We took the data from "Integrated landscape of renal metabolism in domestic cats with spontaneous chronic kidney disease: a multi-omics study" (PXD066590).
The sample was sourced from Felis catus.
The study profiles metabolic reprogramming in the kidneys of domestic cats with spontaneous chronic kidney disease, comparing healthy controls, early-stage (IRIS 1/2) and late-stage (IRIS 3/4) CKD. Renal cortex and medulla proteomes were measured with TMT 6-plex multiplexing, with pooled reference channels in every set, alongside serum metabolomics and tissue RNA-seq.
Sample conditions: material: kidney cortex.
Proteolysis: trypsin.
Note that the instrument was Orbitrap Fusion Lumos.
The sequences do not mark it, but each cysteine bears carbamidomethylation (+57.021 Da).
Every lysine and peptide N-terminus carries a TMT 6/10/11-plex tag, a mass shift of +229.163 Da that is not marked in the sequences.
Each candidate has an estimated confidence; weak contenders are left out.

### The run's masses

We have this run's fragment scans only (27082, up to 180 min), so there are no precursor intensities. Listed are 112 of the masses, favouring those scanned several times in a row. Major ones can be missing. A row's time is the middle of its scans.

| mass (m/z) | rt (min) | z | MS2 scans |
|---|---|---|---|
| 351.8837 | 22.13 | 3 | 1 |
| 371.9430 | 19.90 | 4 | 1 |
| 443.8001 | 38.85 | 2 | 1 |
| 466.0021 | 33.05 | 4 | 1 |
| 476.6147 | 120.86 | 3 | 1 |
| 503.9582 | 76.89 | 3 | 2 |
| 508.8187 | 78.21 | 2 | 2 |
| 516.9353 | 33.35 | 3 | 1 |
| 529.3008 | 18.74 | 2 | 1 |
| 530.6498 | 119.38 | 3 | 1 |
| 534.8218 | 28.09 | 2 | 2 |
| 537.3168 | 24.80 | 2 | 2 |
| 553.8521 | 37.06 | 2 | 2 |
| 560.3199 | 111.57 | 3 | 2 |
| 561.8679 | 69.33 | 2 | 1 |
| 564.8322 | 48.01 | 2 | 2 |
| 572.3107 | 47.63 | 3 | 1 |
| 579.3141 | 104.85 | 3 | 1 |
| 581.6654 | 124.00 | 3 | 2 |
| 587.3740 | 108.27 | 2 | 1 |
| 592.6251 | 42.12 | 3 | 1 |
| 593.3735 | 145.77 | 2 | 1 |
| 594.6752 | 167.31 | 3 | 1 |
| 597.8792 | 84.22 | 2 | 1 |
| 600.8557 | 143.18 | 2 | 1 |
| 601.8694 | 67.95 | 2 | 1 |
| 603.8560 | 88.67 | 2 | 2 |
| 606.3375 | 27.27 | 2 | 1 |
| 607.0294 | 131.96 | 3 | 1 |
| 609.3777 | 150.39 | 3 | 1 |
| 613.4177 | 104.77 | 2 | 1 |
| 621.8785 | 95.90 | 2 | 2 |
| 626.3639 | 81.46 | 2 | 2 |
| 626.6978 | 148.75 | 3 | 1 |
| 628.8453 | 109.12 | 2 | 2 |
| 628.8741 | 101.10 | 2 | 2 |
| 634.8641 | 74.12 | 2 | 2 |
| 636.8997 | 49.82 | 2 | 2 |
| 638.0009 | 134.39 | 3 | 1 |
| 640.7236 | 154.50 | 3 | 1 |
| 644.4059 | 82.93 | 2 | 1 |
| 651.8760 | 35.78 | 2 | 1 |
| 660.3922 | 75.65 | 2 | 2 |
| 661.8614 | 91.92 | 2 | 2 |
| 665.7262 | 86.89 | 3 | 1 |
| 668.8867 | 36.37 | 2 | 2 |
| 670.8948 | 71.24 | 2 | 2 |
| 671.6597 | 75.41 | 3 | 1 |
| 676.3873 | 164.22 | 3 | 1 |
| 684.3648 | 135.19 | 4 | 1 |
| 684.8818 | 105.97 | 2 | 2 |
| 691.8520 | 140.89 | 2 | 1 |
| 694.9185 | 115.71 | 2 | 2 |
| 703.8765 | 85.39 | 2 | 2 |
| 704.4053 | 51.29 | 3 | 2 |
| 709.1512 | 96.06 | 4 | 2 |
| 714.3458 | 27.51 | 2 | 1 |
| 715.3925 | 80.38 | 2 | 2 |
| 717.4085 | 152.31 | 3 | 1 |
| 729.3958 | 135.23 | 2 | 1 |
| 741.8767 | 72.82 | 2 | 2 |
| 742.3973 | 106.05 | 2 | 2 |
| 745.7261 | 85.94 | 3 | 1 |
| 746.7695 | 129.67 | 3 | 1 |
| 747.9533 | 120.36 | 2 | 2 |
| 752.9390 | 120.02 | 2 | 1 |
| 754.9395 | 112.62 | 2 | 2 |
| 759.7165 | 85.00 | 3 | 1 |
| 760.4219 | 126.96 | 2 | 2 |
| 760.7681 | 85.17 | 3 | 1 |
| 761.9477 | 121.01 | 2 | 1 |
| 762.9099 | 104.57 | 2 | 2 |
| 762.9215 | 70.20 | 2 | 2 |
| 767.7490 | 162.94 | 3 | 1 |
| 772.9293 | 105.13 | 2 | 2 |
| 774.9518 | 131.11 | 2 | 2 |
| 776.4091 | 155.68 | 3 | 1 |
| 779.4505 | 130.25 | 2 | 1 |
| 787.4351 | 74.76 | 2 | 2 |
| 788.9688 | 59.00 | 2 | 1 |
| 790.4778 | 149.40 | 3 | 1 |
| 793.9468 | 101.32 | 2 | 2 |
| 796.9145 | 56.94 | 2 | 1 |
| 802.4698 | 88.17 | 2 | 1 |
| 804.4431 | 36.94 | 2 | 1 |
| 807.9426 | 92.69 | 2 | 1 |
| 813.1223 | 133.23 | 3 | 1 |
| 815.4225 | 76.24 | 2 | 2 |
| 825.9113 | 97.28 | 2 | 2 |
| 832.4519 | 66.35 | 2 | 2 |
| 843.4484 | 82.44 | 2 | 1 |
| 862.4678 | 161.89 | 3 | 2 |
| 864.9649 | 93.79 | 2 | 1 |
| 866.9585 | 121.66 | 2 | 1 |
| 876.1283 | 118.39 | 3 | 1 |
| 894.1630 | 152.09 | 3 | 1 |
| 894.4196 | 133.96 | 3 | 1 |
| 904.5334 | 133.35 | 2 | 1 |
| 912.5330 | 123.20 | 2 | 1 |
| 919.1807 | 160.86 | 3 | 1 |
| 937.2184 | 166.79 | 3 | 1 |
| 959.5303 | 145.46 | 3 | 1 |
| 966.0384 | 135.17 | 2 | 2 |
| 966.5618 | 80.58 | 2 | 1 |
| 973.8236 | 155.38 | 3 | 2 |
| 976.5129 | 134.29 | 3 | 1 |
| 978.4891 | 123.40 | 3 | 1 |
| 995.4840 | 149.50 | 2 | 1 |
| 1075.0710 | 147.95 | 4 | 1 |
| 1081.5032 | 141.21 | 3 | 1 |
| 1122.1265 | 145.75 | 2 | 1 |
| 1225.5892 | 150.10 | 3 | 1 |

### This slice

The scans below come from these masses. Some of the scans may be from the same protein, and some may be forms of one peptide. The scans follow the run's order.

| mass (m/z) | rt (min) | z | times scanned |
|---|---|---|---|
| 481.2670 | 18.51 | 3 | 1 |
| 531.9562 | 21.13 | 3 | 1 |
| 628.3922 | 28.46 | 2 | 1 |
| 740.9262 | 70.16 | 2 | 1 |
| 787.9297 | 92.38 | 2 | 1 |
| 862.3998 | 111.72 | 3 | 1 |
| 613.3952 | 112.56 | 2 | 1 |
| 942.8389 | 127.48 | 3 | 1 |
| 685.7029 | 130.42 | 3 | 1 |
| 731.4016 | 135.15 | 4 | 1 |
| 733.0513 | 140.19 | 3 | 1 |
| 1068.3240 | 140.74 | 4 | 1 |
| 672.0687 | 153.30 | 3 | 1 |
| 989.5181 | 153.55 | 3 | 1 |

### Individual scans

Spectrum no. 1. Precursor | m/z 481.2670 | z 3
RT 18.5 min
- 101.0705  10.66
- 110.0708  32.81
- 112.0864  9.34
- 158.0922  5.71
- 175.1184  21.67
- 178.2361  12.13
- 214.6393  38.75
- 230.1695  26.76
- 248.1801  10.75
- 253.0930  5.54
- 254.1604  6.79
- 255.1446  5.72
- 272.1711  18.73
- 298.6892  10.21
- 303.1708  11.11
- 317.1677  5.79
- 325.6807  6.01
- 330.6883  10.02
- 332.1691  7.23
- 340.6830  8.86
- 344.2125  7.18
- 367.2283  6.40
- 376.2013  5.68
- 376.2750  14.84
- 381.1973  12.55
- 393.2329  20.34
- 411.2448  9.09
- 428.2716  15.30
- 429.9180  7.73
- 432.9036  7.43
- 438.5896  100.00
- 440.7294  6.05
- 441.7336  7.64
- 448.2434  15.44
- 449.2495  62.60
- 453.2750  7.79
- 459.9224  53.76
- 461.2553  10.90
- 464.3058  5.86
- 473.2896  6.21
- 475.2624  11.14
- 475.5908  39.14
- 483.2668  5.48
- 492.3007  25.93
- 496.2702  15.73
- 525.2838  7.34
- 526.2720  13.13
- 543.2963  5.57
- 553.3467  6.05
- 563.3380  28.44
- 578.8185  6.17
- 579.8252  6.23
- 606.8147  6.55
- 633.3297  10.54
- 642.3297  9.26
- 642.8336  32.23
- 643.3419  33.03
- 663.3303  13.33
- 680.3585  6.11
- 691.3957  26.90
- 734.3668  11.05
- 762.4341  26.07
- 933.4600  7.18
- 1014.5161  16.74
Candidates: {"YVAQAHDRPR": "confident"}
Assigned peaks:
- 101.0705  10.66 Q immonium
- 110.0708  32.81 H immonium
- 112.0864  9.34 R-NH3 immonium
- 158.0922  5.71 y(1)-NH3
- 175.1184  21.67 y(1)
- 178.2361  12.13 unassigned
- 214.6393  38.75 y(3)^2
- 230.1695  26.76 intact tag
- 248.1801  10.75 unassigned
- 253.0930  5.54 int HD
- 254.1604  6.79 y(2)-H2O
- 255.1446  5.72 y(2)-NH3
- 272.1711  18.73 y(2)
- 298.6892  10.21 unassigned
- 303.1708  11.11 unassigned
- 317.1677  5.79 unassigned
- 325.6807  6.01 unassigned
- 330.6883  10.02 unassigned
- 332.1691  7.23 y(5)-NH3^2
- 340.6830  8.86 y(5)^2
- 344.2125  7.18 unassigned
- 367.2283  6.40 unassigned
- 376.2013  5.68 y(6)^2
- 376.2750  14.84 unassigned
- 381.1973  12.55 unassigned
- 393.2329  20.34 b(1)
- 411.2448  9.09 y(3)-NH3
- 428.2716  15.30 y(3)
- 429.9180  7.73 unassigned
- 432.9036  7.43 unassigned
- 438.5896  100.00 unassigned
- 440.7294  6.05 unassigned
- 441.7336  7.64 b(6)-NH3^2
- 448.2434  15.44 unassigned
- 449.2495  62.60 unassigned
- 453.2750  7.79 unassigned
- 459.9224  53.76 unassigned
- 461.2553  10.90 unassigned
- 464.3058  5.86 a(2)
- 473.2896  6.21 unassigned
- 475.2624  11.14 precursor-H2O^3
- 475.5908  39.14 precursor-NH3^3
- 483.2668  5.48 unassigned
- 492.3007  25.93 b(2)
- 496.2702  15.73 unassigned
- 525.2838  7.34 y(9)^2
- 526.2720  13.13 y(4)-NH3
- 543.2963  5.57 y(4)
- 553.3467  6.05 unassigned
- 563.3380  28.44 b(3)
- 578.8185  6.17 unassigned
- 579.8252  6.23 unassigned
- 606.8147  6.55 unassigned
- 633.3297  10.54 unassigned
- 642.3297  9.26 unassigned
- 642.8336  32.23 unassigned
- 643.3419  33.03 unassigned
- 663.3303  13.33 y(5)-NH3
- 680.3585  6.11 y(5)
- 691.3957  26.90 b(4)
- 734.3668  11.05 y(6)-NH3
- 762.4341  26.07 b(5)
- 933.4600  7.18 y(8)-NH3
- 1014.5161  16.74 b(7)

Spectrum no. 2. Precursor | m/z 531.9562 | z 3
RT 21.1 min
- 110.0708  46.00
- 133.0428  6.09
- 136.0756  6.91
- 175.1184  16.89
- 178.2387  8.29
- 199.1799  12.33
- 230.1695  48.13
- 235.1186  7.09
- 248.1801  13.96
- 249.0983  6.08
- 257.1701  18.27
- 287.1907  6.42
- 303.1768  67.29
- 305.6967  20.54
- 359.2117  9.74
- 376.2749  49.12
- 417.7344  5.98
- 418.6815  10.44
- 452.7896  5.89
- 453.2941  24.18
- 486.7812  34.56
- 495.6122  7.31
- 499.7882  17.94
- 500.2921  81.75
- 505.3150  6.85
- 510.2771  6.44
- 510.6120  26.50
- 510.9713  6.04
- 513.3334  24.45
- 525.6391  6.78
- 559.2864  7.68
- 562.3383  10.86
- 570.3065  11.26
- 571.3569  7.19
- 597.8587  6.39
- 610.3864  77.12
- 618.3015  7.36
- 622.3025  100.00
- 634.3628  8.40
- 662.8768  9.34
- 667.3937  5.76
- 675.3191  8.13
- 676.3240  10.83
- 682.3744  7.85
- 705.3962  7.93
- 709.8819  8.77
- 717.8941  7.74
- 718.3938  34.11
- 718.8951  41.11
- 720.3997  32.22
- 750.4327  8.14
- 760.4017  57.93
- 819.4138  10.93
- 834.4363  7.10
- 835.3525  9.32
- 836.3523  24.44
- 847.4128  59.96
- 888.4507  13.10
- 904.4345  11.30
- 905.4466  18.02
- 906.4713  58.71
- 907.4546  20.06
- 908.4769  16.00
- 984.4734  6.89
Candidates: {"YGGDPQHPHK": "confident"}
Assigned peaks:
- 110.0708  46.00 H immonium
- 133.0428  6.09 unassigned
- 136.0756  6.91 Y immonium
- 175.1184  16.89 unassigned
- 178.2387  8.29 unassigned
- 199.1799  12.33 unassigned
- 230.1695  48.13 intact tag
- 235.1186  7.09 unassigned
- 248.1801  13.96 unassigned
- 249.0983  6.08 unassigned
- 257.1701  18.27 y(2)^2
- 287.1907  6.42 unassigned
- 303.1768  67.29 unassigned
- 305.6967  20.54 y(3)^2
- 359.2117  9.74 unassigned
- 376.2749  49.12 y(1)
- 417.7344  5.98 unassigned
- 418.6815  10.44 unassigned
- 452.7896  5.89 unassigned
- 453.2941  24.18 unassigned
- 486.7812  34.56 y(6)^2
- 495.6122  7.31 unassigned
- 499.7882  17.94 unassigned
- 500.2921  81.75 unassigned
- 505.3150  6.85 unassigned
- 510.2771  6.44 unassigned
- 510.6120  26.50 unassigned
- 510.9713  6.04 unassigned
- 513.3334  24.45 y(2)
- 525.6391  6.78 unassigned
- 559.2864  7.68 unassigned
- 562.3383  10.86 unassigned
- 570.3065  11.26 unassigned
- 571.3569  7.19 unassigned
- 597.8587  6.39 unassigned
- 610.3864  77.12 y(3)
- 618.3015  7.36 unassigned
- 622.3025  100.00 b(4)
- 634.3628  8.40 unassigned
- 662.8768  9.34 unassigned
- 667.3937  5.76 unassigned
- 675.3191  8.13 unassigned
- 676.3240  10.83 unassigned
- 682.3744  7.85 unassigned
- 705.3962  7.93 unassigned
- 709.8819  8.77 unassigned
- 717.8941  7.74 unassigned
- 718.3938  34.11 unassigned
- 718.8951  41.11 unassigned
- 720.3997  32.22 unassigned
- 750.4327  8.14 unassigned
- 760.4017  57.93 unassigned
- 819.4138  10.93 a(6)
- 834.4363  7.10 unassigned
- 835.3525  9.32 unassigned
- 836.3523  24.44 unassigned
- 847.4128  59.96 b(6)
- 888.4507  13.10 unassigned
- 904.4345  11.30 unassigned
- 905.4466  18.02 unassigned
- 906.4713  58.71 unassigned
- 907.4546  20.06 unassigned
- 908.4769  16.00 unassigned
- 984.4734  6.89 b(7)

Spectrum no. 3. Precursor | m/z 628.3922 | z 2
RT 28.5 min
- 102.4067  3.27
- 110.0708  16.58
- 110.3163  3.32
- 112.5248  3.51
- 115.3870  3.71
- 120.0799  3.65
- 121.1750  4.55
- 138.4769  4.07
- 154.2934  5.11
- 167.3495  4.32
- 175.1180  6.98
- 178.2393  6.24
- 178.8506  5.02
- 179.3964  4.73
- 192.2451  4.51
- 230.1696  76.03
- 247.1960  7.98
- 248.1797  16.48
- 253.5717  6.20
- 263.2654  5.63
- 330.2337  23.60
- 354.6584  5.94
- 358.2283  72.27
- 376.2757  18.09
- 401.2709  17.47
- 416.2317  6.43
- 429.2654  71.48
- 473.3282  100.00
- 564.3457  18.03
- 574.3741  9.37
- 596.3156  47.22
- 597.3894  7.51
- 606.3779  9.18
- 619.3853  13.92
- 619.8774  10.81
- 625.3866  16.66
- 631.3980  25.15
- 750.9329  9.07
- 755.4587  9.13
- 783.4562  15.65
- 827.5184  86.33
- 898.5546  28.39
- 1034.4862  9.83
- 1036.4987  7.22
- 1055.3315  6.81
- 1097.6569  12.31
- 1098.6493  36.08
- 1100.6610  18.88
Candidates: {"QAPVGTPK": "confident"}
Assigned peaks:
- 102.4067  3.27 unassigned
- 110.0708  16.58 unassigned
- 110.3163  3.32 unassigned
- 112.5248  3.51 unassigned
- 115.3870  3.71 unassigned
- 120.0799  3.65 unassigned
- 121.1750  4.55 unassigned
- 138.4769  4.07 unassigned
- 154.2934  5.11 unassigned
- 167.3495  4.32 unassigned
- 175.1180  6.98 unassigned
- 178.2393  6.24 unassigned
- 178.8506  5.02 unassigned
- 179.3964  4.73 unassigned
- 192.2451  4.51 unassigned
- 230.1696  76.03 intact tag
- 247.1960  7.98 unassigned
- 248.1797  16.48 unassigned
- 253.5717  6.20 unassigned
- 263.2654  5.63 unassigned
- 330.2337  23.60 a(1)
- 354.6584  5.94 unassigned
- 358.2283  72.27 b(1)
- 376.2757  18.09 y(1)
- 401.2709  17.47 a(2)
- 416.2317  6.43 unassigned
- 429.2654  71.48 b(2)
- 473.3282  100.00 y(2)
- 564.3457  18.03 unassigned
- 574.3741  9.37 y(3)
- 596.3156  47.22 unassigned
- 597.3894  7.51 a(4)
- 606.3779  9.18 unassigned
- 619.3853  13.92 precursor-H2O^2
- 619.8774  10.81 precursor-NH3^2
- 625.3866  16.66 b(4)
- 631.3980  25.15 y(4)
- 750.9329  9.07 unassigned
- 755.4587  9.13 a(6)
- 783.4562  15.65 b(6)
- 827.5184  86.33 y(6)
- 898.5546  28.39 y(7)
- 1034.4862  9.83 unassigned
- 1036.4987  7.22 unassigned
- 1055.3315  6.81 unassigned
- 1097.6569  12.31 unassigned
- 1098.6493  36.08 unassigned
- 1100.6610  18.88 unassigned

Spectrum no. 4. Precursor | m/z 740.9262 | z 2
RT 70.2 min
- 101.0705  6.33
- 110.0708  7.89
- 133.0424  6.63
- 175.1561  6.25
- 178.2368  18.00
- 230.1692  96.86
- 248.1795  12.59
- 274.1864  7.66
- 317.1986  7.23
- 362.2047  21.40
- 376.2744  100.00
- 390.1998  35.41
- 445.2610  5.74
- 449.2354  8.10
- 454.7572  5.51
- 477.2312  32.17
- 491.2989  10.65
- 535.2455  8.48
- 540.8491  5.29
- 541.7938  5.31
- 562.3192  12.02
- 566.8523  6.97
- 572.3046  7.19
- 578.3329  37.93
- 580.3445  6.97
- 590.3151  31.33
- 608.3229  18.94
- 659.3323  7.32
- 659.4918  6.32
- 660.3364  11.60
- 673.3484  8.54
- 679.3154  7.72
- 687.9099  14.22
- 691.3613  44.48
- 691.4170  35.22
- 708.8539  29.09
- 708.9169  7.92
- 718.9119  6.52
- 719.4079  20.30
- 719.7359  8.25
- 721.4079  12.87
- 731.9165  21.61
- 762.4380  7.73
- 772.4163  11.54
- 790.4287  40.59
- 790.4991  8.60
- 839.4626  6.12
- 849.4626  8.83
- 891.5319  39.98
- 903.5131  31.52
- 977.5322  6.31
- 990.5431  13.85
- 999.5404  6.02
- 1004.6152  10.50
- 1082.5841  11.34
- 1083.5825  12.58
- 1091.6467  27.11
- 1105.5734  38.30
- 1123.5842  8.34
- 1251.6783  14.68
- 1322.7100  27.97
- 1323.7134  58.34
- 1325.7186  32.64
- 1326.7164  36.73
Candidates: {"CSITVISDK": "confident"}
Assigned peaks:
- 101.0705  6.33 unassigned
- 110.0708  7.89 unassigned
- 133.0424  6.63 C(cam) immonium
- 175.1561  6.25 unassigned
- 178.2368  18.00 unassigned
- 230.1692  96.86 intact tag
- 248.1795  12.59 unassigned
- 274.1864  7.66 unassigned
- 317.1986  7.23 unassigned
- 362.2047  21.40 a(1)
- 376.2744  100.00 y(1)
- 390.1998  35.41 b(1)
- 445.2610  5.74 unassigned
- 449.2354  8.10 a(2)
- 454.7572  5.51 unassigned
- 477.2312  32.17 b(2)
- 491.2989  10.65 y(2)
- 535.2455  8.48 unassigned
- 540.8491  5.29 unassigned
- 541.7938  5.31 unassigned
- 562.3192  12.02 a(3)
- 566.8523  6.97 unassigned
- 572.3046  7.19 b(3)-H2O
- 578.3329  37.93 y(3)
- 580.3445  6.97 unassigned
- 590.3151  31.33 b(3)
- 608.3229  18.94 unassigned
- 659.3323  7.32 unassigned
- 659.4918  6.32 unassigned
- 660.3364  11.60 unassigned
- 673.3484  8.54 b(4)-H2O
- 679.3154  7.72 unassigned
- 687.9099  14.22 unassigned
- 691.3613  44.48 b(4)
- 691.4170  35.22 y(4)
- 708.8539  29.09 unassigned
- 708.9169  7.92 unassigned
- 718.9119  6.52 unassigned
- 719.4079  20.30 unassigned
- 719.7359  8.25 unassigned
- 721.4079  12.87 unassigned
- 731.9165  21.61 precursor-H2O^2
- 762.4380  7.73 a(5)
- 772.4163  11.54 b(5)-H2O
- 790.4287  40.59 b(5)
- 790.4991  8.60 unassigned
- 839.4626  6.12 unassigned
- 849.4626  8.83 unassigned
- 891.5319  39.98 y(6)
- 903.5131  31.52 b(6)
- 977.5322  6.31 unassigned
- 990.5431  13.85 b(7)
- 999.5404  6.02 unassigned
- 1004.6152  10.50 y(7)
- 1082.5841  11.34 unassigned
- 1083.5825  12.58 unassigned
- 1091.6467  27.11 y(8)
- 1105.5734  38.30 b(8)
- 1123.5842  8.34 unassigned
- 1251.6783  14.68 unassigned
- 1322.7100  27.97 unassigned
- 1323.7134  58.34 unassigned
- 1325.7186  32.64 unassigned
- 1326.7164  36.73 unassigned

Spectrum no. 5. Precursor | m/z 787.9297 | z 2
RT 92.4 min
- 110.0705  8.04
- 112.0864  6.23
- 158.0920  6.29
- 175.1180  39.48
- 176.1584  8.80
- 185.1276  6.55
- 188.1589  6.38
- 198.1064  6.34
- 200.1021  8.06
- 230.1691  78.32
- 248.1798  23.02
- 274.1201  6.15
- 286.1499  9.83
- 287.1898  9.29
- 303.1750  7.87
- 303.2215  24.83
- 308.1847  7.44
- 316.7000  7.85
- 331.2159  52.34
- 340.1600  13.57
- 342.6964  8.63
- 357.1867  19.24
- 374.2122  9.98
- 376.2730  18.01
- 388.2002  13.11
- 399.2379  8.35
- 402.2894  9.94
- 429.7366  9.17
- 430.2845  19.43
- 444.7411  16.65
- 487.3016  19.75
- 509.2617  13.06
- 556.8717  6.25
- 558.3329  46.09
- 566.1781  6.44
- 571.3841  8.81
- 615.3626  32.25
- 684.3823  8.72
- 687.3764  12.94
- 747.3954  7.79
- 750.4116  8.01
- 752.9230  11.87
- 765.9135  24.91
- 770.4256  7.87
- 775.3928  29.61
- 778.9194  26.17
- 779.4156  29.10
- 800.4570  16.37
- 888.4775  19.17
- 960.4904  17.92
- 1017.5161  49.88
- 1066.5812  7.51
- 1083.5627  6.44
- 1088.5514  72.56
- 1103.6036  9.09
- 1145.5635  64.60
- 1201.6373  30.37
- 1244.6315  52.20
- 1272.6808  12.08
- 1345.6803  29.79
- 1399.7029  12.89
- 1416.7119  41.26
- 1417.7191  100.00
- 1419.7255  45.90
Candidates: {"TVGQCLEAIAQR": "confident"}
Assigned peaks:
- 110.0705  8.04 unassigned
- 112.0864  6.23 R-NH3 immonium
- 158.0920  6.29 y(1)-NH3
- 175.1180  39.48 y(1)
- 176.1584  8.80 unassigned
- 185.1276  6.55 int AI
- 188.1589  6.38 unassigned
- 198.1064  6.34 unassigned
- 200.1021  8.06 int AQ
- 230.1691  78.32 intact tag
- 248.1798  23.02 unassigned
- 274.1201  6.15 int CL
- 286.1499  9.83 y(2)-NH3
- 287.1898  9.29 unassigned
- 303.1750  7.87 y(2)
- 303.2215  24.83 a(1)
- 308.1847  7.44 unassigned
- 316.7000  7.85 unassigned
- 331.2159  52.34 b(1)
- 340.1600  13.57 unassigned
- 342.6964  8.63 unassigned
- 357.1867  19.24 y(3)-NH3
- 374.2122  9.98 y(3)
- 376.2730  18.01 unassigned
- 388.2002  13.11 unassigned
- 399.2379  8.35 unassigned
- 402.2894  9.94 a(2)
- 429.7366  9.17 unassigned
- 430.2845  19.43 b(2)
- 444.7411  16.65 unassigned
- 487.3016  19.75 b(3)
- 509.2617  13.06 unassigned
- 556.8717  6.25 unassigned
- 558.3329  46.09 y(5)
- 566.1781  6.44 unassigned
- 571.3841  8.81 unassigned
- 615.3626  32.25 b(4)
- 684.3823  8.72 unassigned
- 687.3764  12.94 y(6)
- 747.3954  7.79 a(5)
- 750.4116  8.01 unassigned
- 752.9230  11.87 unassigned
- 765.9135  24.91 unassigned
- 770.4256  7.87 unassigned
- 775.3928  29.61 b(5)
- 778.9194  26.17 precursor-H2O^2
- 779.4156  29.10 precursor-NH3^2
- 800.4570  16.37 y(7)
- 888.4775  19.17 b(6)
- 960.4904  17.92 y(8)
- 1017.5161  49.88 b(7)
- 1066.5812  7.51 unassigned
- 1083.5627  6.44 unassigned
- 1088.5514  72.56 b(8)
- 1103.6036  9.09 unassigned
- 1145.5635  64.60 y(10)
- 1201.6373  30.37 b(9)
- 1244.6315  52.20 y(11)
- 1272.6808  12.08 b(10)
- 1345.6803  29.79 unassigned
- 1399.7029  12.89 unassigned
- 1416.7119  41.26 unassigned
- 1417.7191  100.00 unassigned
- 1419.7255  45.90 unassigned

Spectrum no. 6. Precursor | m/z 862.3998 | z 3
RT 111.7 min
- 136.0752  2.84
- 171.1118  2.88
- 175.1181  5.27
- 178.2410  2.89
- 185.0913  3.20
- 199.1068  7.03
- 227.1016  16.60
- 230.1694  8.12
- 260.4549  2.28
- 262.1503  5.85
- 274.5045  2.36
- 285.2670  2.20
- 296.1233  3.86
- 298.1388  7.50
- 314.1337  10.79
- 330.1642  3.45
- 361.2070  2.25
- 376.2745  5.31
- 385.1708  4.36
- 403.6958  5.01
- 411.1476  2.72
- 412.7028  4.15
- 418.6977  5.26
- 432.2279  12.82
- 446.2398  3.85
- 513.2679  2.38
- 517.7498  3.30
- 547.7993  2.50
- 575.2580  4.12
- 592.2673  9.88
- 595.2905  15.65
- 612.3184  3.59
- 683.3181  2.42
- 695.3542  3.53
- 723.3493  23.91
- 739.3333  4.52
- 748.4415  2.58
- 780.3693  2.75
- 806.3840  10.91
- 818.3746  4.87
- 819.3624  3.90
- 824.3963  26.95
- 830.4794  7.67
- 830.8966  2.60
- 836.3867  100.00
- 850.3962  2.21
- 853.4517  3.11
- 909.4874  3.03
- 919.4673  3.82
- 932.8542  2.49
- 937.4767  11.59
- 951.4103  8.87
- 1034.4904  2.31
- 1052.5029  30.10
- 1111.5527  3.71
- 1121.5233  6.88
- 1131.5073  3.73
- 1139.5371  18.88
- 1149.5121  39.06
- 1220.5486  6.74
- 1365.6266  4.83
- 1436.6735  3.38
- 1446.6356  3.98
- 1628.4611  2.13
Candidates: {"SDYQTIDSPEAPTDPFGGSESR": "confident"}
Assigned peaks:
- 136.0752  2.84 Y immonium
- 171.1118  2.88 int PT-CO
- 175.1181  5.27 y(1)
- 178.2410  2.89 unassigned
- 185.0913  3.20 int SP
- 199.1068  7.03 int PT
- 227.1016  16.60 int PE
- 230.1694  8.12 intact tag
- 260.4549  2.28 unassigned
- 262.1503  5.85 y(2)
- 274.5045  2.36 unassigned
- 285.2670  2.20 unassigned
- 296.1233  3.86 int SPE-H2O
- 298.1388  7.50 int PEA
- 314.1337  10.79 int SPE
- 330.1642  3.45 int TID
- 361.2070  2.25 unassigned
- 376.2745  5.31 unassigned
- 385.1708  4.36 int SPEA
- 403.6958  5.01 unassigned
- 411.1476  2.72 unassigned
- 412.7028  4.15 unassigned
- 418.6977  5.26 y(8)^2
- 432.2279  12.82 b(2)
- 446.2398  3.85 unassigned
- 513.2679  2.38 unassigned
- 517.7498  3.30 unassigned
- 547.7993  2.50 unassigned
- 575.2580  4.12 y(11)^2
- 592.2673  9.88 y(6)
- 595.2905  15.65 b(3)
- 612.3184  3.59 unassigned
- 683.3181  2.42 unassigned
- 695.3542  3.53 a(4)
- 723.3493  23.91 b(4)
- 739.3333  4.52 y(7)
- 748.4415  2.58 unassigned
- 780.3693  2.75 unassigned
- 806.3840  10.91 b(5)-H2O
- 818.3746  4.87 y(8)-H2O
- 819.3624  3.90 y(8)-NH3
- 824.3963  26.95 b(5)
- 830.4794  7.67 unassigned
- 830.8966  2.60 unassigned
- 836.3867  100.00 y(8)
- 850.3962  2.21 unassigned
- 853.4517  3.11 unassigned
- 909.4874  3.03 a(6)
- 919.4673  3.82 b(6)-H2O
- 932.8542  2.49 unassigned
- 937.4767  11.59 b(6)
- 951.4103  8.87 y(9)
- 1034.4904  2.31 b(7)-H2O
- 1052.5029  30.10 b(7)
- 1111.5527  3.71 unassigned
- 1121.5233  6.88 b(8)-H2O
- 1131.5073  3.73 y(11)-H2O
- 1139.5371  18.88 b(8)
- 1149.5121  39.06 y(11)
- 1220.5486  6.74 y(12)
- 1365.6266  4.83 b(10)
- 1436.6735  3.38 b(11)
- 1446.6356  3.98 y(14)
- 1628.4611  2.13 unassigned

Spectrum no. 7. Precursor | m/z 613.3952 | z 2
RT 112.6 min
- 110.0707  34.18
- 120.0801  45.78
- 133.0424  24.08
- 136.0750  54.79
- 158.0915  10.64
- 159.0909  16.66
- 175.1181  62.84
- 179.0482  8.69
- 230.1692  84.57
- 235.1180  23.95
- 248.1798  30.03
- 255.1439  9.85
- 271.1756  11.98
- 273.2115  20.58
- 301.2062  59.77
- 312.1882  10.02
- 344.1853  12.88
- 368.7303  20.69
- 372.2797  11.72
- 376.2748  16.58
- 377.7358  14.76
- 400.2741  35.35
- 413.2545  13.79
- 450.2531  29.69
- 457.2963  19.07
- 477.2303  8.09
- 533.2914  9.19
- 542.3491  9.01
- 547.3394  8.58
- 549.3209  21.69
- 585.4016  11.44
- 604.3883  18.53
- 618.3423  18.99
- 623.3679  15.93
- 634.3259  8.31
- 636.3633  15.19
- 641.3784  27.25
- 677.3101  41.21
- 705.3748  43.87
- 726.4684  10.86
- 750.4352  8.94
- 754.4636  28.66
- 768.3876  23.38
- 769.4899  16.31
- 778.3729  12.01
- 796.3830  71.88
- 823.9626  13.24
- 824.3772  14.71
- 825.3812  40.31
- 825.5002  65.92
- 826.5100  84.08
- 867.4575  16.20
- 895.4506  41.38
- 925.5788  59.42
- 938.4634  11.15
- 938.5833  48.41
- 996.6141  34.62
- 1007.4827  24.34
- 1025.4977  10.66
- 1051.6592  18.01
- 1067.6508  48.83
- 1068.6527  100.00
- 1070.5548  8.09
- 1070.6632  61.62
Candidates: {"AVGPSLALLR": "confident"}
Assigned peaks:
- 110.0707  34.18 unassigned
- 120.0801  45.78 unassigned
- 133.0424  24.08 unassigned
- 136.0750  54.79 unassigned
- 158.0915  10.64 y(1)-NH3
- 159.0909  16.66 unassigned
- 175.1181  62.84 y(1)
- 179.0482  8.69 unassigned
- 230.1692  84.57 intact tag
- 235.1180  23.95 unassigned
- 248.1798  30.03 unassigned
- 255.1439  9.85 unassigned
- 271.1756  11.98 y(2)-NH3
- 273.2115  20.58 a(1)
- 301.2062  59.77 b(1)
- 312.1882  10.02 unassigned
- 344.1853  12.88 unassigned
- 368.7303  20.69 unassigned
- 372.2797  11.72 a(2)
- 376.2748  16.58 unassigned
- 377.7358  14.76 unassigned
- 400.2741  35.35 b(2)
- 413.2545  13.79 unassigned
- 450.2531  29.69 unassigned
- 457.2963  19.07 b(3)
- 477.2303  8.09 unassigned
- 533.2914  9.19 unassigned
- 542.3491  9.01 unassigned
- 547.3394  8.58 unassigned
- 549.3209  21.69 unassigned
- 585.4016  11.44 y(5)
- 604.3883  18.53 precursor-H2O^2
- 618.3423  18.99 unassigned
- 623.3679  15.93 b(5)-H2O
- 634.3259  8.31 unassigned
- 636.3633  15.19 unassigned
- 641.3784  27.25 b(5)
- 677.3101  41.21 unassigned
- 705.3748  43.87 unassigned
- 726.4684  10.86 a(6)
- 750.4352  8.94 unassigned
- 754.4636  28.66 b(6)
- 768.3876  23.38 unassigned
- 769.4899  16.31 y(7)
- 778.3729  12.01 unassigned
- 796.3830  71.88 unassigned
- 823.9626  13.24 unassigned
- 824.3772  14.71 unassigned
- 825.3812  40.31 unassigned
- 825.5002  65.92 b(7)
- 826.5100  84.08 y(8)
- 867.4575  16.20 unassigned
- 895.4506  41.38 unassigned
- 925.5788  59.42 y(9)
- 938.4634  11.15 unassigned
- 938.5833  48.41 b(8)
- 996.6141  34.62 unassigned
- 1007.4827  24.34 unassigned
- 1025.4977  10.66 unassigned
- 1051.6592  18.01 b(9)
- 1067.6508  48.83 unassigned
- 1068.6527  100.00 unassigned
- 1070.5548  8.09 unassigned
- 1070.6632  61.62 unassigned

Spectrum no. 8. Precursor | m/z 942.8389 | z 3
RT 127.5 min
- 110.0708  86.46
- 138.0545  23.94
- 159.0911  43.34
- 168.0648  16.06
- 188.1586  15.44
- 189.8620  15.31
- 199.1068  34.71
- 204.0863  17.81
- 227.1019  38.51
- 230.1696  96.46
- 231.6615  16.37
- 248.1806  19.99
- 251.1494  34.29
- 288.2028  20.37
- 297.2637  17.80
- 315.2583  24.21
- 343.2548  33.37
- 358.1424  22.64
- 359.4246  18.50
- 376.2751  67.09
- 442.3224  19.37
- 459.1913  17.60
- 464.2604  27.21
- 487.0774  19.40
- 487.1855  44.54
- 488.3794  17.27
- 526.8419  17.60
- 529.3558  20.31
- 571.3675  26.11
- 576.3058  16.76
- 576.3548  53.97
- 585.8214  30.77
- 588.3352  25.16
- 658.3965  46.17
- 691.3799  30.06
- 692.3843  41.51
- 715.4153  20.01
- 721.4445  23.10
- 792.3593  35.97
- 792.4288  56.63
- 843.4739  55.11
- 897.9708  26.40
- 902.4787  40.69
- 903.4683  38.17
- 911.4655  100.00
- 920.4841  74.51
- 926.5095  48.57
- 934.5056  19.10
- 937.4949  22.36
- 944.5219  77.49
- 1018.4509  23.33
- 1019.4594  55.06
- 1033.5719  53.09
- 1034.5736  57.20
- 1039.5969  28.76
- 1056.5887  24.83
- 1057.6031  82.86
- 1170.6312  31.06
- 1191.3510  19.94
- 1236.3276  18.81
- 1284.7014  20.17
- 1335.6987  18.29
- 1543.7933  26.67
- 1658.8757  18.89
Candidates: {"LVSEGQTLPEMEIHLQTDAEK": "confident"}
Assigned peaks:
- 110.0708  86.46 H immonium
- 138.0545  23.94 unassigned
- 159.0911  43.34 unassigned
- 168.0648  16.06 unassigned
- 188.1586  15.44 unassigned
- 189.8620  15.31 unassigned
- 199.1068  34.71 int PE-CO
- 204.0863  17.81 unassigned
- 227.1019  38.51 int PE
- 230.1696  96.46 intact tag
- 231.6615  16.37 unassigned
- 248.1806  19.99 unassigned
- 251.1494  34.29 int IH
- 288.2028  20.37 unassigned
- 297.2637  17.80 unassigned
- 315.2583  24.21 a(1)
- 343.2548  33.37 b(1)
- 358.1424  22.64 int PEM
- 359.4246  18.50 unassigned
- 376.2751  67.09 y(1)
- 442.3224  19.37 b(2)
- 459.1913  17.60 unassigned
- 464.2604  27.21 unassigned
- 487.0774  19.40 unassigned
- 487.1855  44.54 int PEME
- 488.3794  17.27 unassigned
- 526.8419  17.60 unassigned
- 529.3558  20.31 b(3)
- 571.3675  26.11 unassigned
- 576.3058  16.76 unassigned
- 576.3548  53.97 y(3)
- 585.8214  30.77 y(8)^2
- 588.3352  25.16 unassigned
- 658.3965  46.17 b(4)
- 691.3799  30.06 y(4)
- 692.3843  41.51 unassigned
- 715.4153  20.01 b(5)
- 721.4445  23.10 unassigned
- 792.3593  35.97 unassigned
- 792.4288  56.63 y(5)
- 843.4739  55.11 b(6)
- 897.9708  26.40 unassigned
- 902.4787  40.69 y(6)-H2O
- 903.4683  38.17 y(6)-NH3
- 911.4655  100.00 unassigned
- 920.4841  74.51 y(6)
- 926.5095  48.57 b(7)-H2O
- 934.5056  19.10 unassigned
- 937.4949  22.36 unassigned
- 944.5219  77.49 b(7)
- 1018.4509  23.33 unassigned
- 1019.4594  55.06 unassigned
- 1033.5719  53.09 y(7)
- 1034.5736  57.20 y(7)+i
- 1039.5969  28.76 b(8)-H2O
- 1056.5887  24.83 unassigned
- 1057.6031  82.86 b(8)
- 1170.6312  31.06 y(8)
- 1191.3510  19.94 unassigned
- 1236.3276  18.81 unassigned
- 1284.7014  20.17 unassigned
- 1335.6987  18.29 unassigned
- 1543.7933  26.67 b(12)
- 1658.8757  18.89 unassigned

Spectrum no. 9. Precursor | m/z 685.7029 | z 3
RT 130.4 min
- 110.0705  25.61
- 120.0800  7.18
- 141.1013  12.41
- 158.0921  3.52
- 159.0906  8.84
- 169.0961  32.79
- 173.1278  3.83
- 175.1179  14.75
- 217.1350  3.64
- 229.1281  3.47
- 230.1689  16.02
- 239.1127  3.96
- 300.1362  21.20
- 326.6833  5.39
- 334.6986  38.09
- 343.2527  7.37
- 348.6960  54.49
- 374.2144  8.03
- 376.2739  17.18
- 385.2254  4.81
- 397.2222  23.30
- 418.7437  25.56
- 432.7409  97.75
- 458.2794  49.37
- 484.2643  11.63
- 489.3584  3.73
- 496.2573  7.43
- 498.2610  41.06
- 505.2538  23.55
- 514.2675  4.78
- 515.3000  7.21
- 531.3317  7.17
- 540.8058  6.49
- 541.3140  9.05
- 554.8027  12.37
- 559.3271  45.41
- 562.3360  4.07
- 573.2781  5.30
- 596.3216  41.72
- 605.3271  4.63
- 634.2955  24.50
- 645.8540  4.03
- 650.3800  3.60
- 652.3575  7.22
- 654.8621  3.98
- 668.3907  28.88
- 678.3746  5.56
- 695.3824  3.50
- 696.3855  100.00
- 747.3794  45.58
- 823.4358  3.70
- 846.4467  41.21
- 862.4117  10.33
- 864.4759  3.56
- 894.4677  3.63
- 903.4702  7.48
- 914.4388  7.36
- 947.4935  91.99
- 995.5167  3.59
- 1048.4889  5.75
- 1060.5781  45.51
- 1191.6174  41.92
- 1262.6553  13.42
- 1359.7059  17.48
Candidates: {"LDTHPAMITVLEMGAAR": "confident"}
Assigned peaks:
- 110.0705  25.61 H immonium
- 120.0800  7.18 unassigned
- 141.1013  12.41 int PA-CO
- 158.0921  3.52 y(1)-NH3
- 159.0906  8.84 unassigned
- 169.0961  32.79 int PA
- 173.1278  3.83 unassigned
- 175.1179  14.75 y(1)
- 217.1350  3.64 unassigned
- 229.1281  3.47 y(2)-NH3
- 230.1689  16.02 intact tag
- 239.1127  3.96 int TH
- 300.1362  21.20 int PAM
- 326.6833  5.39 unassigned
- 334.6986  38.09 unassigned
- 343.2527  7.37 b(1)
- 348.6960  54.49 b(4)^2
- 374.2144  8.03 y(4)
- 376.2739  17.18 unassigned
- 385.2254  4.81 unassigned
- 397.2222  23.30 b(5)^2
- 418.7437  25.56 unassigned
- 432.7409  97.75 b(6)^2
- 458.2794  49.37 b(2)
- 484.2643  11.63 unassigned
- 489.3584  3.73 unassigned
- 496.2573  7.43 unassigned
- 498.2610  41.06 b(7)^2
- 505.2538  23.55 y(5)
- 514.2675  4.78 int PAMIT
- 515.3000  7.21 unassigned
- 531.3317  7.17 a(3)
- 540.8058  6.49 unassigned
- 541.3140  9.05 b(3)-H2O
- 554.8027  12.37 b(8)^2
- 559.3271  45.41 b(3)
- 562.3360  4.07 unassigned
- 573.2781  5.30 unassigned
- 596.3216  41.72 unassigned
- 605.3271  4.63 b(9)^2
- 634.2955  24.50 y(6)
- 645.8540  4.03 b(10)-H2O^2
- 650.3800  3.60 unassigned
- 652.3575  7.22 unassigned
- 654.8621  3.98 b(10)^2
- 668.3907  28.88 a(4)
- 678.3746  5.56 b(4)-H2O
- 695.3824  3.50 unassigned
- 696.3855  100.00 b(4)
- 747.3794  45.58 y(7)
- 823.4358  3.70 unassigned
- 846.4467  41.21 y(8)
- 862.4117  10.33 unassigned
- 864.4759  3.56 b(6)
- 894.4677  3.63 unassigned
- 903.4702  7.48 unassigned
- 914.4388  7.36 unassigned
- 947.4935  91.99 y(9)
- 995.5167  3.59 b(7)
- 1048.4889  5.75 unassigned
- 1060.5781  45.51 y(10)
- 1191.6174  41.92 y(11)
- 1262.6553  13.42 y(12)
- 1359.7059  17.48 y(13)

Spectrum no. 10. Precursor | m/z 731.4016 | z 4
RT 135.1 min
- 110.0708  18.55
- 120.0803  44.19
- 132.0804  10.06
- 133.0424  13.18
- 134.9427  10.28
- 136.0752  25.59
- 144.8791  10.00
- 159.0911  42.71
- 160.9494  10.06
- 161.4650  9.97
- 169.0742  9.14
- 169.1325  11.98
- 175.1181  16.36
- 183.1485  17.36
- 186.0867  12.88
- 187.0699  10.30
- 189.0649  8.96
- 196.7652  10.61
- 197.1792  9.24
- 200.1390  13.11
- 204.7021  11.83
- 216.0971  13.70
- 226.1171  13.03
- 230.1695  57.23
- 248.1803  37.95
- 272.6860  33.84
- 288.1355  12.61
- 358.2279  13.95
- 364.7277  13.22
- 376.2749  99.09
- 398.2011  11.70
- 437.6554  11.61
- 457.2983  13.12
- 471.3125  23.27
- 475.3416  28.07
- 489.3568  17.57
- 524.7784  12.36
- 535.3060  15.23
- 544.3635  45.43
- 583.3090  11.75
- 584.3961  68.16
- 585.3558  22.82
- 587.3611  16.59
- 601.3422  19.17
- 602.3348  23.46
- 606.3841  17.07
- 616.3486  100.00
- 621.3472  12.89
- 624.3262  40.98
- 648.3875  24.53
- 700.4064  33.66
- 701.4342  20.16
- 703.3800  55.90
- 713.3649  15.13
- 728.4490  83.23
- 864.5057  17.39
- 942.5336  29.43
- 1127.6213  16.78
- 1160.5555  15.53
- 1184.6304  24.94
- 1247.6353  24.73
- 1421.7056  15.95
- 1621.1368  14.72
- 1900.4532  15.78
Candidates: {"EIEVLENAGPLTTAAGEGAAAPSPAK": "fairly confident"}
Assigned peaks:
- 110.0708  18.55 unassigned
- 120.0803  44.19 unassigned
- 132.0804  10.06 unassigned
- 133.0424  13.18 unassigned
- 134.9427  10.28 unassigned
- 136.0752  25.59 unassigned
- 144.8791  10.00 unassigned
- 159.0911  42.71 unassigned
- 160.9494  10.06 unassigned
- 161.4650  9.97 unassigned
- 169.0742  9.14 unassigned
- 169.1325  11.98 unassigned
- 175.1181  16.36 unassigned
- 183.1485  17.36 unassigned
- 186.0867  12.88 unassigned
- 187.0699  10.30 unassigned
- 189.0649  8.96 unassigned
- 196.7652  10.61 unassigned
- 197.1792  9.24 unassigned
- 200.1390  13.11 unassigned
- 204.7021  11.83 unassigned
- 216.0971  13.70 unassigned
- 226.1171  13.03 int AGP
- 230.1695  57.23 intact tag
- 248.1803  37.95 unassigned
- 272.6860  33.84 y(3)^2
- 288.1355  12.61 unassigned
- 358.2279  13.95 unassigned
- 364.7277  13.22 y(5)^2
- 376.2749  99.09 y(1)
- 398.2011  11.70 unassigned
- 437.6554  11.61 unassigned
- 457.2983  13.12 unassigned
- 471.3125  23.27 unassigned
- 475.3416  28.07 unassigned
- 489.3568  17.57 unassigned
- 524.7784  12.36 unassigned
- 535.3060  15.23 unassigned
- 544.3635  45.43 y(3)
- 583.3090  11.75 unassigned
- 584.3961  68.16 unassigned
- 585.3558  22.82 unassigned
- 587.3611  16.59 unassigned
- 601.3422  19.17 b(3)
- 602.3348  23.46 unassigned
- 606.3841  17.07 unassigned
- 616.3486  100.00 unassigned
- 621.3472  12.89 unassigned
- 624.3262  40.98 unassigned
- 648.3875  24.53 unassigned
- 700.4064  33.66 b(4)
- 701.4342  20.16 unassigned
- 703.3800  55.90 unassigned
- 713.3649  15.13 unassigned
- 728.4490  83.23 y(5)
- 864.5057  17.39 unassigned
- 942.5336  29.43 b(6)
- 1127.6213  16.78 b(8)
- 1160.5555  15.53 unassigned
- 1184.6304  24.94 b(9)
- 1247.6353  24.73 unassigned
- 1421.7056  15.95 unassigned
- 1621.1368  14.72 unassigned
- 1900.4532  15.78 unassigned

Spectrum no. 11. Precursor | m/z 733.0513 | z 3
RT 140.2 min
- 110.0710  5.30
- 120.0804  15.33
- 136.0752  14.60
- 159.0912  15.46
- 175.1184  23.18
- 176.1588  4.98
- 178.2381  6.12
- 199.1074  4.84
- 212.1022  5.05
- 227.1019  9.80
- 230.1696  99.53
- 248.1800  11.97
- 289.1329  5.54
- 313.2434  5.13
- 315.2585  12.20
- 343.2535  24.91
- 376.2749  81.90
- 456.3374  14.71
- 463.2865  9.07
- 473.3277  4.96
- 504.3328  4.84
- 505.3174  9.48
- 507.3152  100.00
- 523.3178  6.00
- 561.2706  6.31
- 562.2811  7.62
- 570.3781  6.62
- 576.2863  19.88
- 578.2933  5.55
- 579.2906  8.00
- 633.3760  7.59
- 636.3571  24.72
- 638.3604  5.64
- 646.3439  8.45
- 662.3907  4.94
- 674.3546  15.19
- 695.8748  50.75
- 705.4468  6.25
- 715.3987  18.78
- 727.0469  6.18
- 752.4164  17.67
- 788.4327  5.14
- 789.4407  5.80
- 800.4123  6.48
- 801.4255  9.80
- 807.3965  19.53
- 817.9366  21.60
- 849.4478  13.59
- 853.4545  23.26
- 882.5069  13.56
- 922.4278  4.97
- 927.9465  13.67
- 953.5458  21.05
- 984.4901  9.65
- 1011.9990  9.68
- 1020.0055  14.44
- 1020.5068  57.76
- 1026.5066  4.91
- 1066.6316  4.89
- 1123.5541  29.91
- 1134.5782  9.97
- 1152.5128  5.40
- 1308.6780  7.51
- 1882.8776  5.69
Candidates: {"LSEKETEDLMAWMR": "confident"}
Assigned peaks:
- 110.0710  5.30 unassigned
- 120.0804  15.33 unassigned
- 136.0752  14.60 unassigned
- 159.0912  15.46 W immonium
- 175.1184  23.18 y(1)
- 176.1588  4.98 unassigned
- 178.2381  6.12 unassigned
- 199.1074  4.84 unassigned
- 212.1022  5.05 unassigned
- 227.1019  9.80 unassigned
- 230.1696  99.53 intact tag
- 248.1800  11.97 unassigned
- 289.1329  5.54 y(2)-NH3
- 313.2434  5.13 unassigned
- 315.2585  12.20 a(1)
- 343.2535  24.91 b(1)
- 376.2749  81.90 unassigned
- 456.3374  14.71 unassigned
- 463.2865  9.07 unassigned
- 473.3277  4.96 unassigned
- 504.3328  4.84 unassigned
- 505.3174  9.48 unassigned
- 507.3152  100.00 unassigned
- 523.3178  6.00 b(5)^2
- 561.2706  6.31 unassigned
- 562.2811  7.62 unassigned
- 570.3781  6.62 unassigned
- 576.2863  19.88 unassigned
- 578.2933  5.55 unassigned
- 579.2906  8.00 unassigned
- 633.3760  7.59 unassigned
- 636.3571  24.72 unassigned
- 638.3604  5.64 b(7)^2
- 646.3439  8.45 unassigned
- 662.3907  4.94 unassigned
- 674.3546  15.19 unassigned
- 695.8748  50.75 b(8)^2
- 705.4468  6.25 unassigned
- 715.3987  18.78 unassigned
- 727.0469  6.18 precursor-H2O^3
- 752.4164  17.67 b(9)^2
- 788.4327  5.14 unassigned
- 789.4407  5.80 unassigned
- 800.4123  6.48 unassigned
- 801.4255  9.80 unassigned
- 807.3965  19.53 y(6)
- 817.9366  21.60 b(10)^2
- 849.4478  13.59 unassigned
- 853.4545  23.26 b(11)^2
- 882.5069  13.56 unassigned
- 922.4278  4.97 y(7)
- 927.9465  13.67 y(13)^2
- 953.5458  21.05 unassigned
- 984.4901  9.65 unassigned
- 1011.9990  9.68 unassigned
- 1020.0055  14.44 unassigned
- 1020.5068  57.76 unassigned
- 1026.5066  4.91 unassigned
- 1066.6316  4.89 unassigned
- 1123.5541  29.91 unassigned
- 1134.5782  9.97 unassigned
- 1152.5128  5.40 y(9)
- 1308.6780  7.51 unassigned
- 1882.8776  5.69 unassigned

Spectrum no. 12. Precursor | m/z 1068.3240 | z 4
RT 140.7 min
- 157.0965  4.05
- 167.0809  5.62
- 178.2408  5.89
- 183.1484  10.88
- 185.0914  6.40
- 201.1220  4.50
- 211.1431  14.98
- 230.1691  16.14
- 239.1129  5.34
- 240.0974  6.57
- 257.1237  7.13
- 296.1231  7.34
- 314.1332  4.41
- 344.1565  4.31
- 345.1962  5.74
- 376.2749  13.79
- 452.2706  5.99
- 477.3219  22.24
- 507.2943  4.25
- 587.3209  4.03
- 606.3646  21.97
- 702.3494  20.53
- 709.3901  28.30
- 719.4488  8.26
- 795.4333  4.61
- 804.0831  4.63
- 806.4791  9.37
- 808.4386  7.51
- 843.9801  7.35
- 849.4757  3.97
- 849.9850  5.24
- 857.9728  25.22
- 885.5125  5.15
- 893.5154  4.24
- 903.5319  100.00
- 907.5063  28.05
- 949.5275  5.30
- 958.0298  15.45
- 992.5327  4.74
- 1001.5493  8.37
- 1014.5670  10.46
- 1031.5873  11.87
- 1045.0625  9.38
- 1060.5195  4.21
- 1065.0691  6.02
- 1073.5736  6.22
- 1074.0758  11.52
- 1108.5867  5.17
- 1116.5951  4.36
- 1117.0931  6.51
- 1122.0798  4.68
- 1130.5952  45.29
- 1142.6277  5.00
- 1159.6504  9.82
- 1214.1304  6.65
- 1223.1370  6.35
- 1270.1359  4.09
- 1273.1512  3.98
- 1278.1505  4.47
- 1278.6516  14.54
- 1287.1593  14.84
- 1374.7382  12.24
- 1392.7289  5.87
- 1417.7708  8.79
Candidates: {"DLEDLGGMKPTVVTSSGNPSEPLLSQQQPSLETK": "confident"}
Assigned peaks:
- 157.0965  4.05 int PS-CO
- 167.0809  5.62 int PS-H2O
- 178.2408  5.89 unassigned
- 183.1484  10.88 int PL-CO
- 185.0914  6.40 int PS
- 201.1220  4.50 int TV
- 211.1431  14.98 int PL
- 230.1691  16.14 intact tag
- 239.1129  5.34 unassigned
- 240.0974  6.57 unassigned
- 257.1237  7.13 int QQ
- 296.1231  7.34 int PSE-H2O
- 314.1332  4.41 int PSE
- 344.1565  4.31 int SQQ
- 345.1962  5.74 b(1)
- 376.2749  13.79 y(1)
- 452.2706  5.99 y(6)^2
- 477.3219  22.24 y(2)
- 507.2943  4.25 y(7)-H2O^2
- 587.3209  4.03 b(3)
- 606.3646  21.97 y(3)
- 702.3494  20.53 b(4)
- 709.3901  28.30 b(9)^2
- 719.4488  8.26 y(4)
- 795.4333  4.61 unassigned
- 804.0831  4.63 unassigned
- 806.4791  9.37 y(5)
- 808.4386  7.51 b(11)^2
- 843.9801  7.35 unassigned
- 849.4757  3.97 y(13)^2
- 849.9850  5.24 y(13)^2+i
- 857.9728  25.22 b(12)^2
- 885.5125  5.15 unassigned
- 893.5154  4.24 unassigned
- 903.5319  100.00 y(6)
- 907.5063  28.05 b(13)^2
- 949.5275  5.30 unassigned
- 958.0298  15.45 b(14)^2
- 992.5327  4.74 b(15)-H2O^2
- 1001.5493  8.37 b(15)^2
- 1014.5670  10.46 y(7)-NH3
- 1031.5873  11.87 y(7)
- 1045.0625  9.38 b(16)^2
- 1060.5195  4.21 b(8)
- 1065.0691  6.02 b(17)-NH3^2
- 1073.5736  6.22 b(17)^2
- 1074.0758  11.52 b(17)^2+i
- 1108.5867  5.17 unassigned
- 1116.5951  4.36 unassigned
- 1117.0931  6.51 unassigned
- 1122.0798  4.68 b(18)-NH3^2
- 1130.5952  45.29 b(18)^2
- 1142.6277  5.00 y(8)-NH3
- 1159.6504  9.82 y(8)
- 1214.1304  6.65 b(20)-NH3^2
- 1223.1370  6.35 unassigned
- 1270.1359  4.09 unassigned
- 1273.1512  3.98 unassigned
- 1278.1505  4.47 b(21)-H2O^2
- 1278.6516  14.54 unassigned
- 1287.1593  14.84 b(21)^2
- 1374.7382  12.24 y(10)
- 1392.7289  5.87 unassigned
- 1417.7708  8.79 b(9)

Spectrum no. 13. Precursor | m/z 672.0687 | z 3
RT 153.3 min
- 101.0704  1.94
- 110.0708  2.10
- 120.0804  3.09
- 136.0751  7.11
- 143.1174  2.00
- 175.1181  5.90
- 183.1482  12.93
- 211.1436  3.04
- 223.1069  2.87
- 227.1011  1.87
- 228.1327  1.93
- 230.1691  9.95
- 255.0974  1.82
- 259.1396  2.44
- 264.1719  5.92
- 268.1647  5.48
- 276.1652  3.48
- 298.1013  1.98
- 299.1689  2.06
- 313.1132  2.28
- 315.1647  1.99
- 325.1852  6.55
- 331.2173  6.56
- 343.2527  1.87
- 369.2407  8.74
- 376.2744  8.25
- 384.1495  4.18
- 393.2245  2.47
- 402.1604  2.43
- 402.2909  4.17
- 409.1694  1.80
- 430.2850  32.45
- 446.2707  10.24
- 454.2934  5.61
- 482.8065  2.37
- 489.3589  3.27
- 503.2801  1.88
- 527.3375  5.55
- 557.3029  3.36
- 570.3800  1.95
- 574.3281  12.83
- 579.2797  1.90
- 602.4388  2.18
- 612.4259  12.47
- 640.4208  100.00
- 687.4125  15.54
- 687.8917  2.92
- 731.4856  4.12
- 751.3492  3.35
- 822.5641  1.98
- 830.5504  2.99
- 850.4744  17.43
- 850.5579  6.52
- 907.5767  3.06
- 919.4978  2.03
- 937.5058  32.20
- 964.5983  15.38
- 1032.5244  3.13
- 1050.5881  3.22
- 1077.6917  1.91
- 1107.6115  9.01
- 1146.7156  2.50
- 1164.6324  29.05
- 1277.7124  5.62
Candidates: {"TVPLPIGGLSYIQGLTR": "confident"}
Assigned peaks:
- 101.0704  1.94 Q immonium
- 110.0708  2.10 unassigned
- 120.0804  3.09 unassigned
- 136.0751  7.11 Y immonium
- 143.1174  2.00 unassigned
- 175.1181  5.90 y(1)
- 183.1482  12.93 int PL-CO
- 211.1436  3.04 int PL
- 223.1069  2.87 unassigned
- 227.1011  1.87 unassigned
- 228.1327  1.93 int IGG
- 230.1691  9.95 intact tag
- 255.0974  1.82 unassigned
- 259.1396  2.44 y(2)-NH3
- 264.1719  5.92 unassigned
- 268.1647  5.48 int PIG
- 276.1652  3.48 y(2)
- 298.1013  1.98 unassigned
- 299.1689  2.06 int IQG
- 313.1132  2.28 unassigned
- 315.1647  1.99 int GGLS
- 325.1852  6.55 int PIGG
- 331.2173  6.56 b(1)
- 343.2527  1.87 unassigned
- 369.2407  8.74 unassigned
- 376.2744  8.25 unassigned
- 384.1495  4.18 unassigned
- 393.2245  2.47 unassigned
- 402.1604  2.43 unassigned
- 402.2909  4.17 a(2)
- 409.1694  1.80 unassigned
- 430.2850  32.45 b(2)
- 446.2707  10.24 y(4)
- 454.2934  5.61 unassigned
- 482.8065  2.37 unassigned
- 489.3589  3.27 unassigned
- 503.2801  1.88 unassigned
- 527.3375  5.55 b(3)
- 557.3029  3.36 y(5)-NH3
- 570.3800  1.95 unassigned
- 574.3281  12.83 y(5)
- 579.2797  1.90 unassigned
- 602.4388  2.18 unassigned
- 612.4259  12.47 a(4)
- 640.4208  100.00 b(4)
- 687.4125  15.54 y(6)
- 687.8917  2.92 y(13)^2
- 731.4856  4.12 unassigned
- 751.3492  3.35 unassigned
- 822.5641  1.98 a(6)
- 830.5504  2.99 unassigned
- 850.4744  17.43 y(7)
- 850.5579  6.52 b(6)
- 907.5767  3.06 b(7)
- 919.4978  2.03 y(8)-H2O
- 937.5058  32.20 y(8)
- 964.5983  15.38 b(8)
- 1032.5244  3.13 unassigned
- 1050.5881  3.22 y(9)
- 1077.6917  1.91 b(9)
- 1107.6115  9.01 y(10)
- 1146.7156  2.50 unassigned
- 1164.6324  29.05 y(11)
- 1277.7124  5.62 y(12)

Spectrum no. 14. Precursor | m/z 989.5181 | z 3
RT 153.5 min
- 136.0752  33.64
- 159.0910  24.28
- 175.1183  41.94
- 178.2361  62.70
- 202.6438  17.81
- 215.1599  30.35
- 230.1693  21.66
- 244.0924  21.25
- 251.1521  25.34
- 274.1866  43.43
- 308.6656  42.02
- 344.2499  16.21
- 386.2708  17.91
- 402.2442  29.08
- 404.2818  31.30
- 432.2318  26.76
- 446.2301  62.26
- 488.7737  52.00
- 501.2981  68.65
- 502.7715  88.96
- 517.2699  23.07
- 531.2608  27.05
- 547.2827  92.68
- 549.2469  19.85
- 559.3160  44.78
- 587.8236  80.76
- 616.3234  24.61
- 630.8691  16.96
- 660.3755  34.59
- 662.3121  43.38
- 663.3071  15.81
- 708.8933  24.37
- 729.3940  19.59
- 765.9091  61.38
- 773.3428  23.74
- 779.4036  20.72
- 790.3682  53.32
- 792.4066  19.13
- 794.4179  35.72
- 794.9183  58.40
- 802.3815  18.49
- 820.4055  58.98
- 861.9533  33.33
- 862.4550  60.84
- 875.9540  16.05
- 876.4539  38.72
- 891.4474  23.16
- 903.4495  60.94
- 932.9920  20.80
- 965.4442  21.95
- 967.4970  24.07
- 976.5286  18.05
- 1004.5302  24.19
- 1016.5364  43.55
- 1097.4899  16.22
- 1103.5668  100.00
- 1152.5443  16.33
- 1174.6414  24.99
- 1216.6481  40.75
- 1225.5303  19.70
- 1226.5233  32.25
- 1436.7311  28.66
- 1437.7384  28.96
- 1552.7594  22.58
Candidates: {"RN[+0.9840]DFQLIGIQDGYLSLLQDSGEVR": "confident"}
Assigned peaks:
- 136.0752  33.64 Y immonium
- 159.0910  24.28 unassigned
- 175.1183  41.94 y(1)
- 178.2361  62.70 unassigned
- 202.6438  17.81 unassigned
- 215.1599  30.35 unassigned
- 230.1693  21.66 intact tag
- 244.0924  21.25 int QD
- 251.1521  25.34 b(2)^2
- 274.1866  43.43 y(2)
- 308.6656  42.02 b(3)^2
- 344.2499  16.21 unassigned
- 386.2708  17.91 b(1)
- 402.2442  29.08 unassigned
- 404.2818  31.30 unassigned
- 432.2318  26.76 unassigned
- 446.2301  62.26 b(5)^2
- 488.7737  52.00 unassigned
- 501.2981  68.65 b(2)
- 502.7715  88.96 b(6)^2
- 517.2699  23.07 unassigned
- 531.2608  27.05 unassigned
- 547.2827  92.68 y(5)
- 549.2469  19.85 unassigned
- 559.3160  44.78 b(7)^2
- 587.8236  80.76 b(8)^2
- 616.3234  24.61 b(3)
- 630.8691  16.96 unassigned
- 660.3755  34.59 unassigned
- 662.3121  43.38 y(6)
- 663.3071  15.81 unassigned
- 708.8933  24.37 unassigned
- 729.3940  19.59 unassigned
- 765.9091  61.38 b(11)^2
- 773.3428  23.74 y(7)-NH3
- 779.4036  20.72 unassigned
- 790.3682  53.32 y(7)
- 792.4066  19.13 unassigned
- 794.4179  35.72 b(12)^2
- 794.9183  58.40 b(12)^2+i
- 802.3815  18.49 unassigned
- 820.4055  58.98 unassigned
- 861.9533  33.33 unassigned
- 862.4550  60.84 unassigned
- 875.9540  16.05 b(13)^2
- 876.4539  38.72 unassigned
- 891.4474  23.16 b(5)
- 903.4495  60.94 y(8)
- 932.9920  20.80 unassigned
- 965.4442  21.95 unassigned
- 967.4970  24.07 b(15)-NH3^2
- 976.5286  18.05 unassigned
- 1004.5302  24.19 b(6)
- 1016.5364  43.55 y(9)
- 1097.4899  16.22 unassigned
- 1103.5668  100.00 y(10)
- 1152.5443  16.33 unassigned
- 1174.6414  24.99 b(8)
- 1216.6481  40.75 y(11)
- 1225.5303  19.70 unassigned
- 1226.5233  32.25 unassigned
- 1436.7311  28.66 y(13)
- 1437.7384  28.96 y(13)+i
- 1552.7594  22.58 unassigned

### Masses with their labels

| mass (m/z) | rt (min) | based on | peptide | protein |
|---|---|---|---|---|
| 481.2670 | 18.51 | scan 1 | YVAQAHDRPR | TRAP1 |
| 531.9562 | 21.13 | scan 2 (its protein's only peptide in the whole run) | YGGDPQHPHK | RPS3A (rests on one peptide) |
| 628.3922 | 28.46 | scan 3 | QAPVGTPK | PALM |
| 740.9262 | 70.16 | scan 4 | CSITVISDK | DDO |
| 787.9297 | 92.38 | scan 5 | TVGQCLEAIAQR | ACSF2 |
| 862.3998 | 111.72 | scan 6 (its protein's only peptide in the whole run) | SDYQTIDSPEAPTDPFGGSESR | AGTRAP (rests on one peptide) |
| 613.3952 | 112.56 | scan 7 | AVGPSLALLR | FAM151A |
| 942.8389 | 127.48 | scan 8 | LVSEGQTLPEMEIHLQTDAEK | TRAP1 |
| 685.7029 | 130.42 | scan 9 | LDTHPAMITVLEMGAAR | TRAP1 |
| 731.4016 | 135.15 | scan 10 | EIEVLENAGPLTTAAGEGAAAPSPAK | PALM |
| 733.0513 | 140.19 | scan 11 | LSEKETEDLMAWMR | TRAP1 |
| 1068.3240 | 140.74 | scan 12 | DLEDLGGMKPTVVTSSGNPSEPLLSQQQPSLETK | SLC4A1 |
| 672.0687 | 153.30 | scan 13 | TVPLPIGGLSYIQGLTR | ACSF2 |
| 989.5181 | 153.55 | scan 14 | RN[+0.9840]DFQLIGIQDGYLSLLQDSGEVR | EIF5A |

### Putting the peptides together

- Scans 1, 8, 9 and 11: 4 peptides of Histidine kinase/HSP90-like ATPase domain-containing protein (TRAP1, A0ABI7WSF0). These scans cover residues 145-165, 331-340, 588-601 and 617-633 of its 718 residues.
- Scans 3 and 10: 2 peptides of Paralemmin-1 (PALM, A0ABI8A3Z7). These scans cover residues 133-158 and 170-177 of its 438 residues.
- Scans 5 and 13: 2 peptides of Medium-chain acyl-CoA ligase ACSF2, mitochondrial (ACSF2, A0ABI8ACU1). These scans cover residues 50-66 and 73-84 of its 615 residues.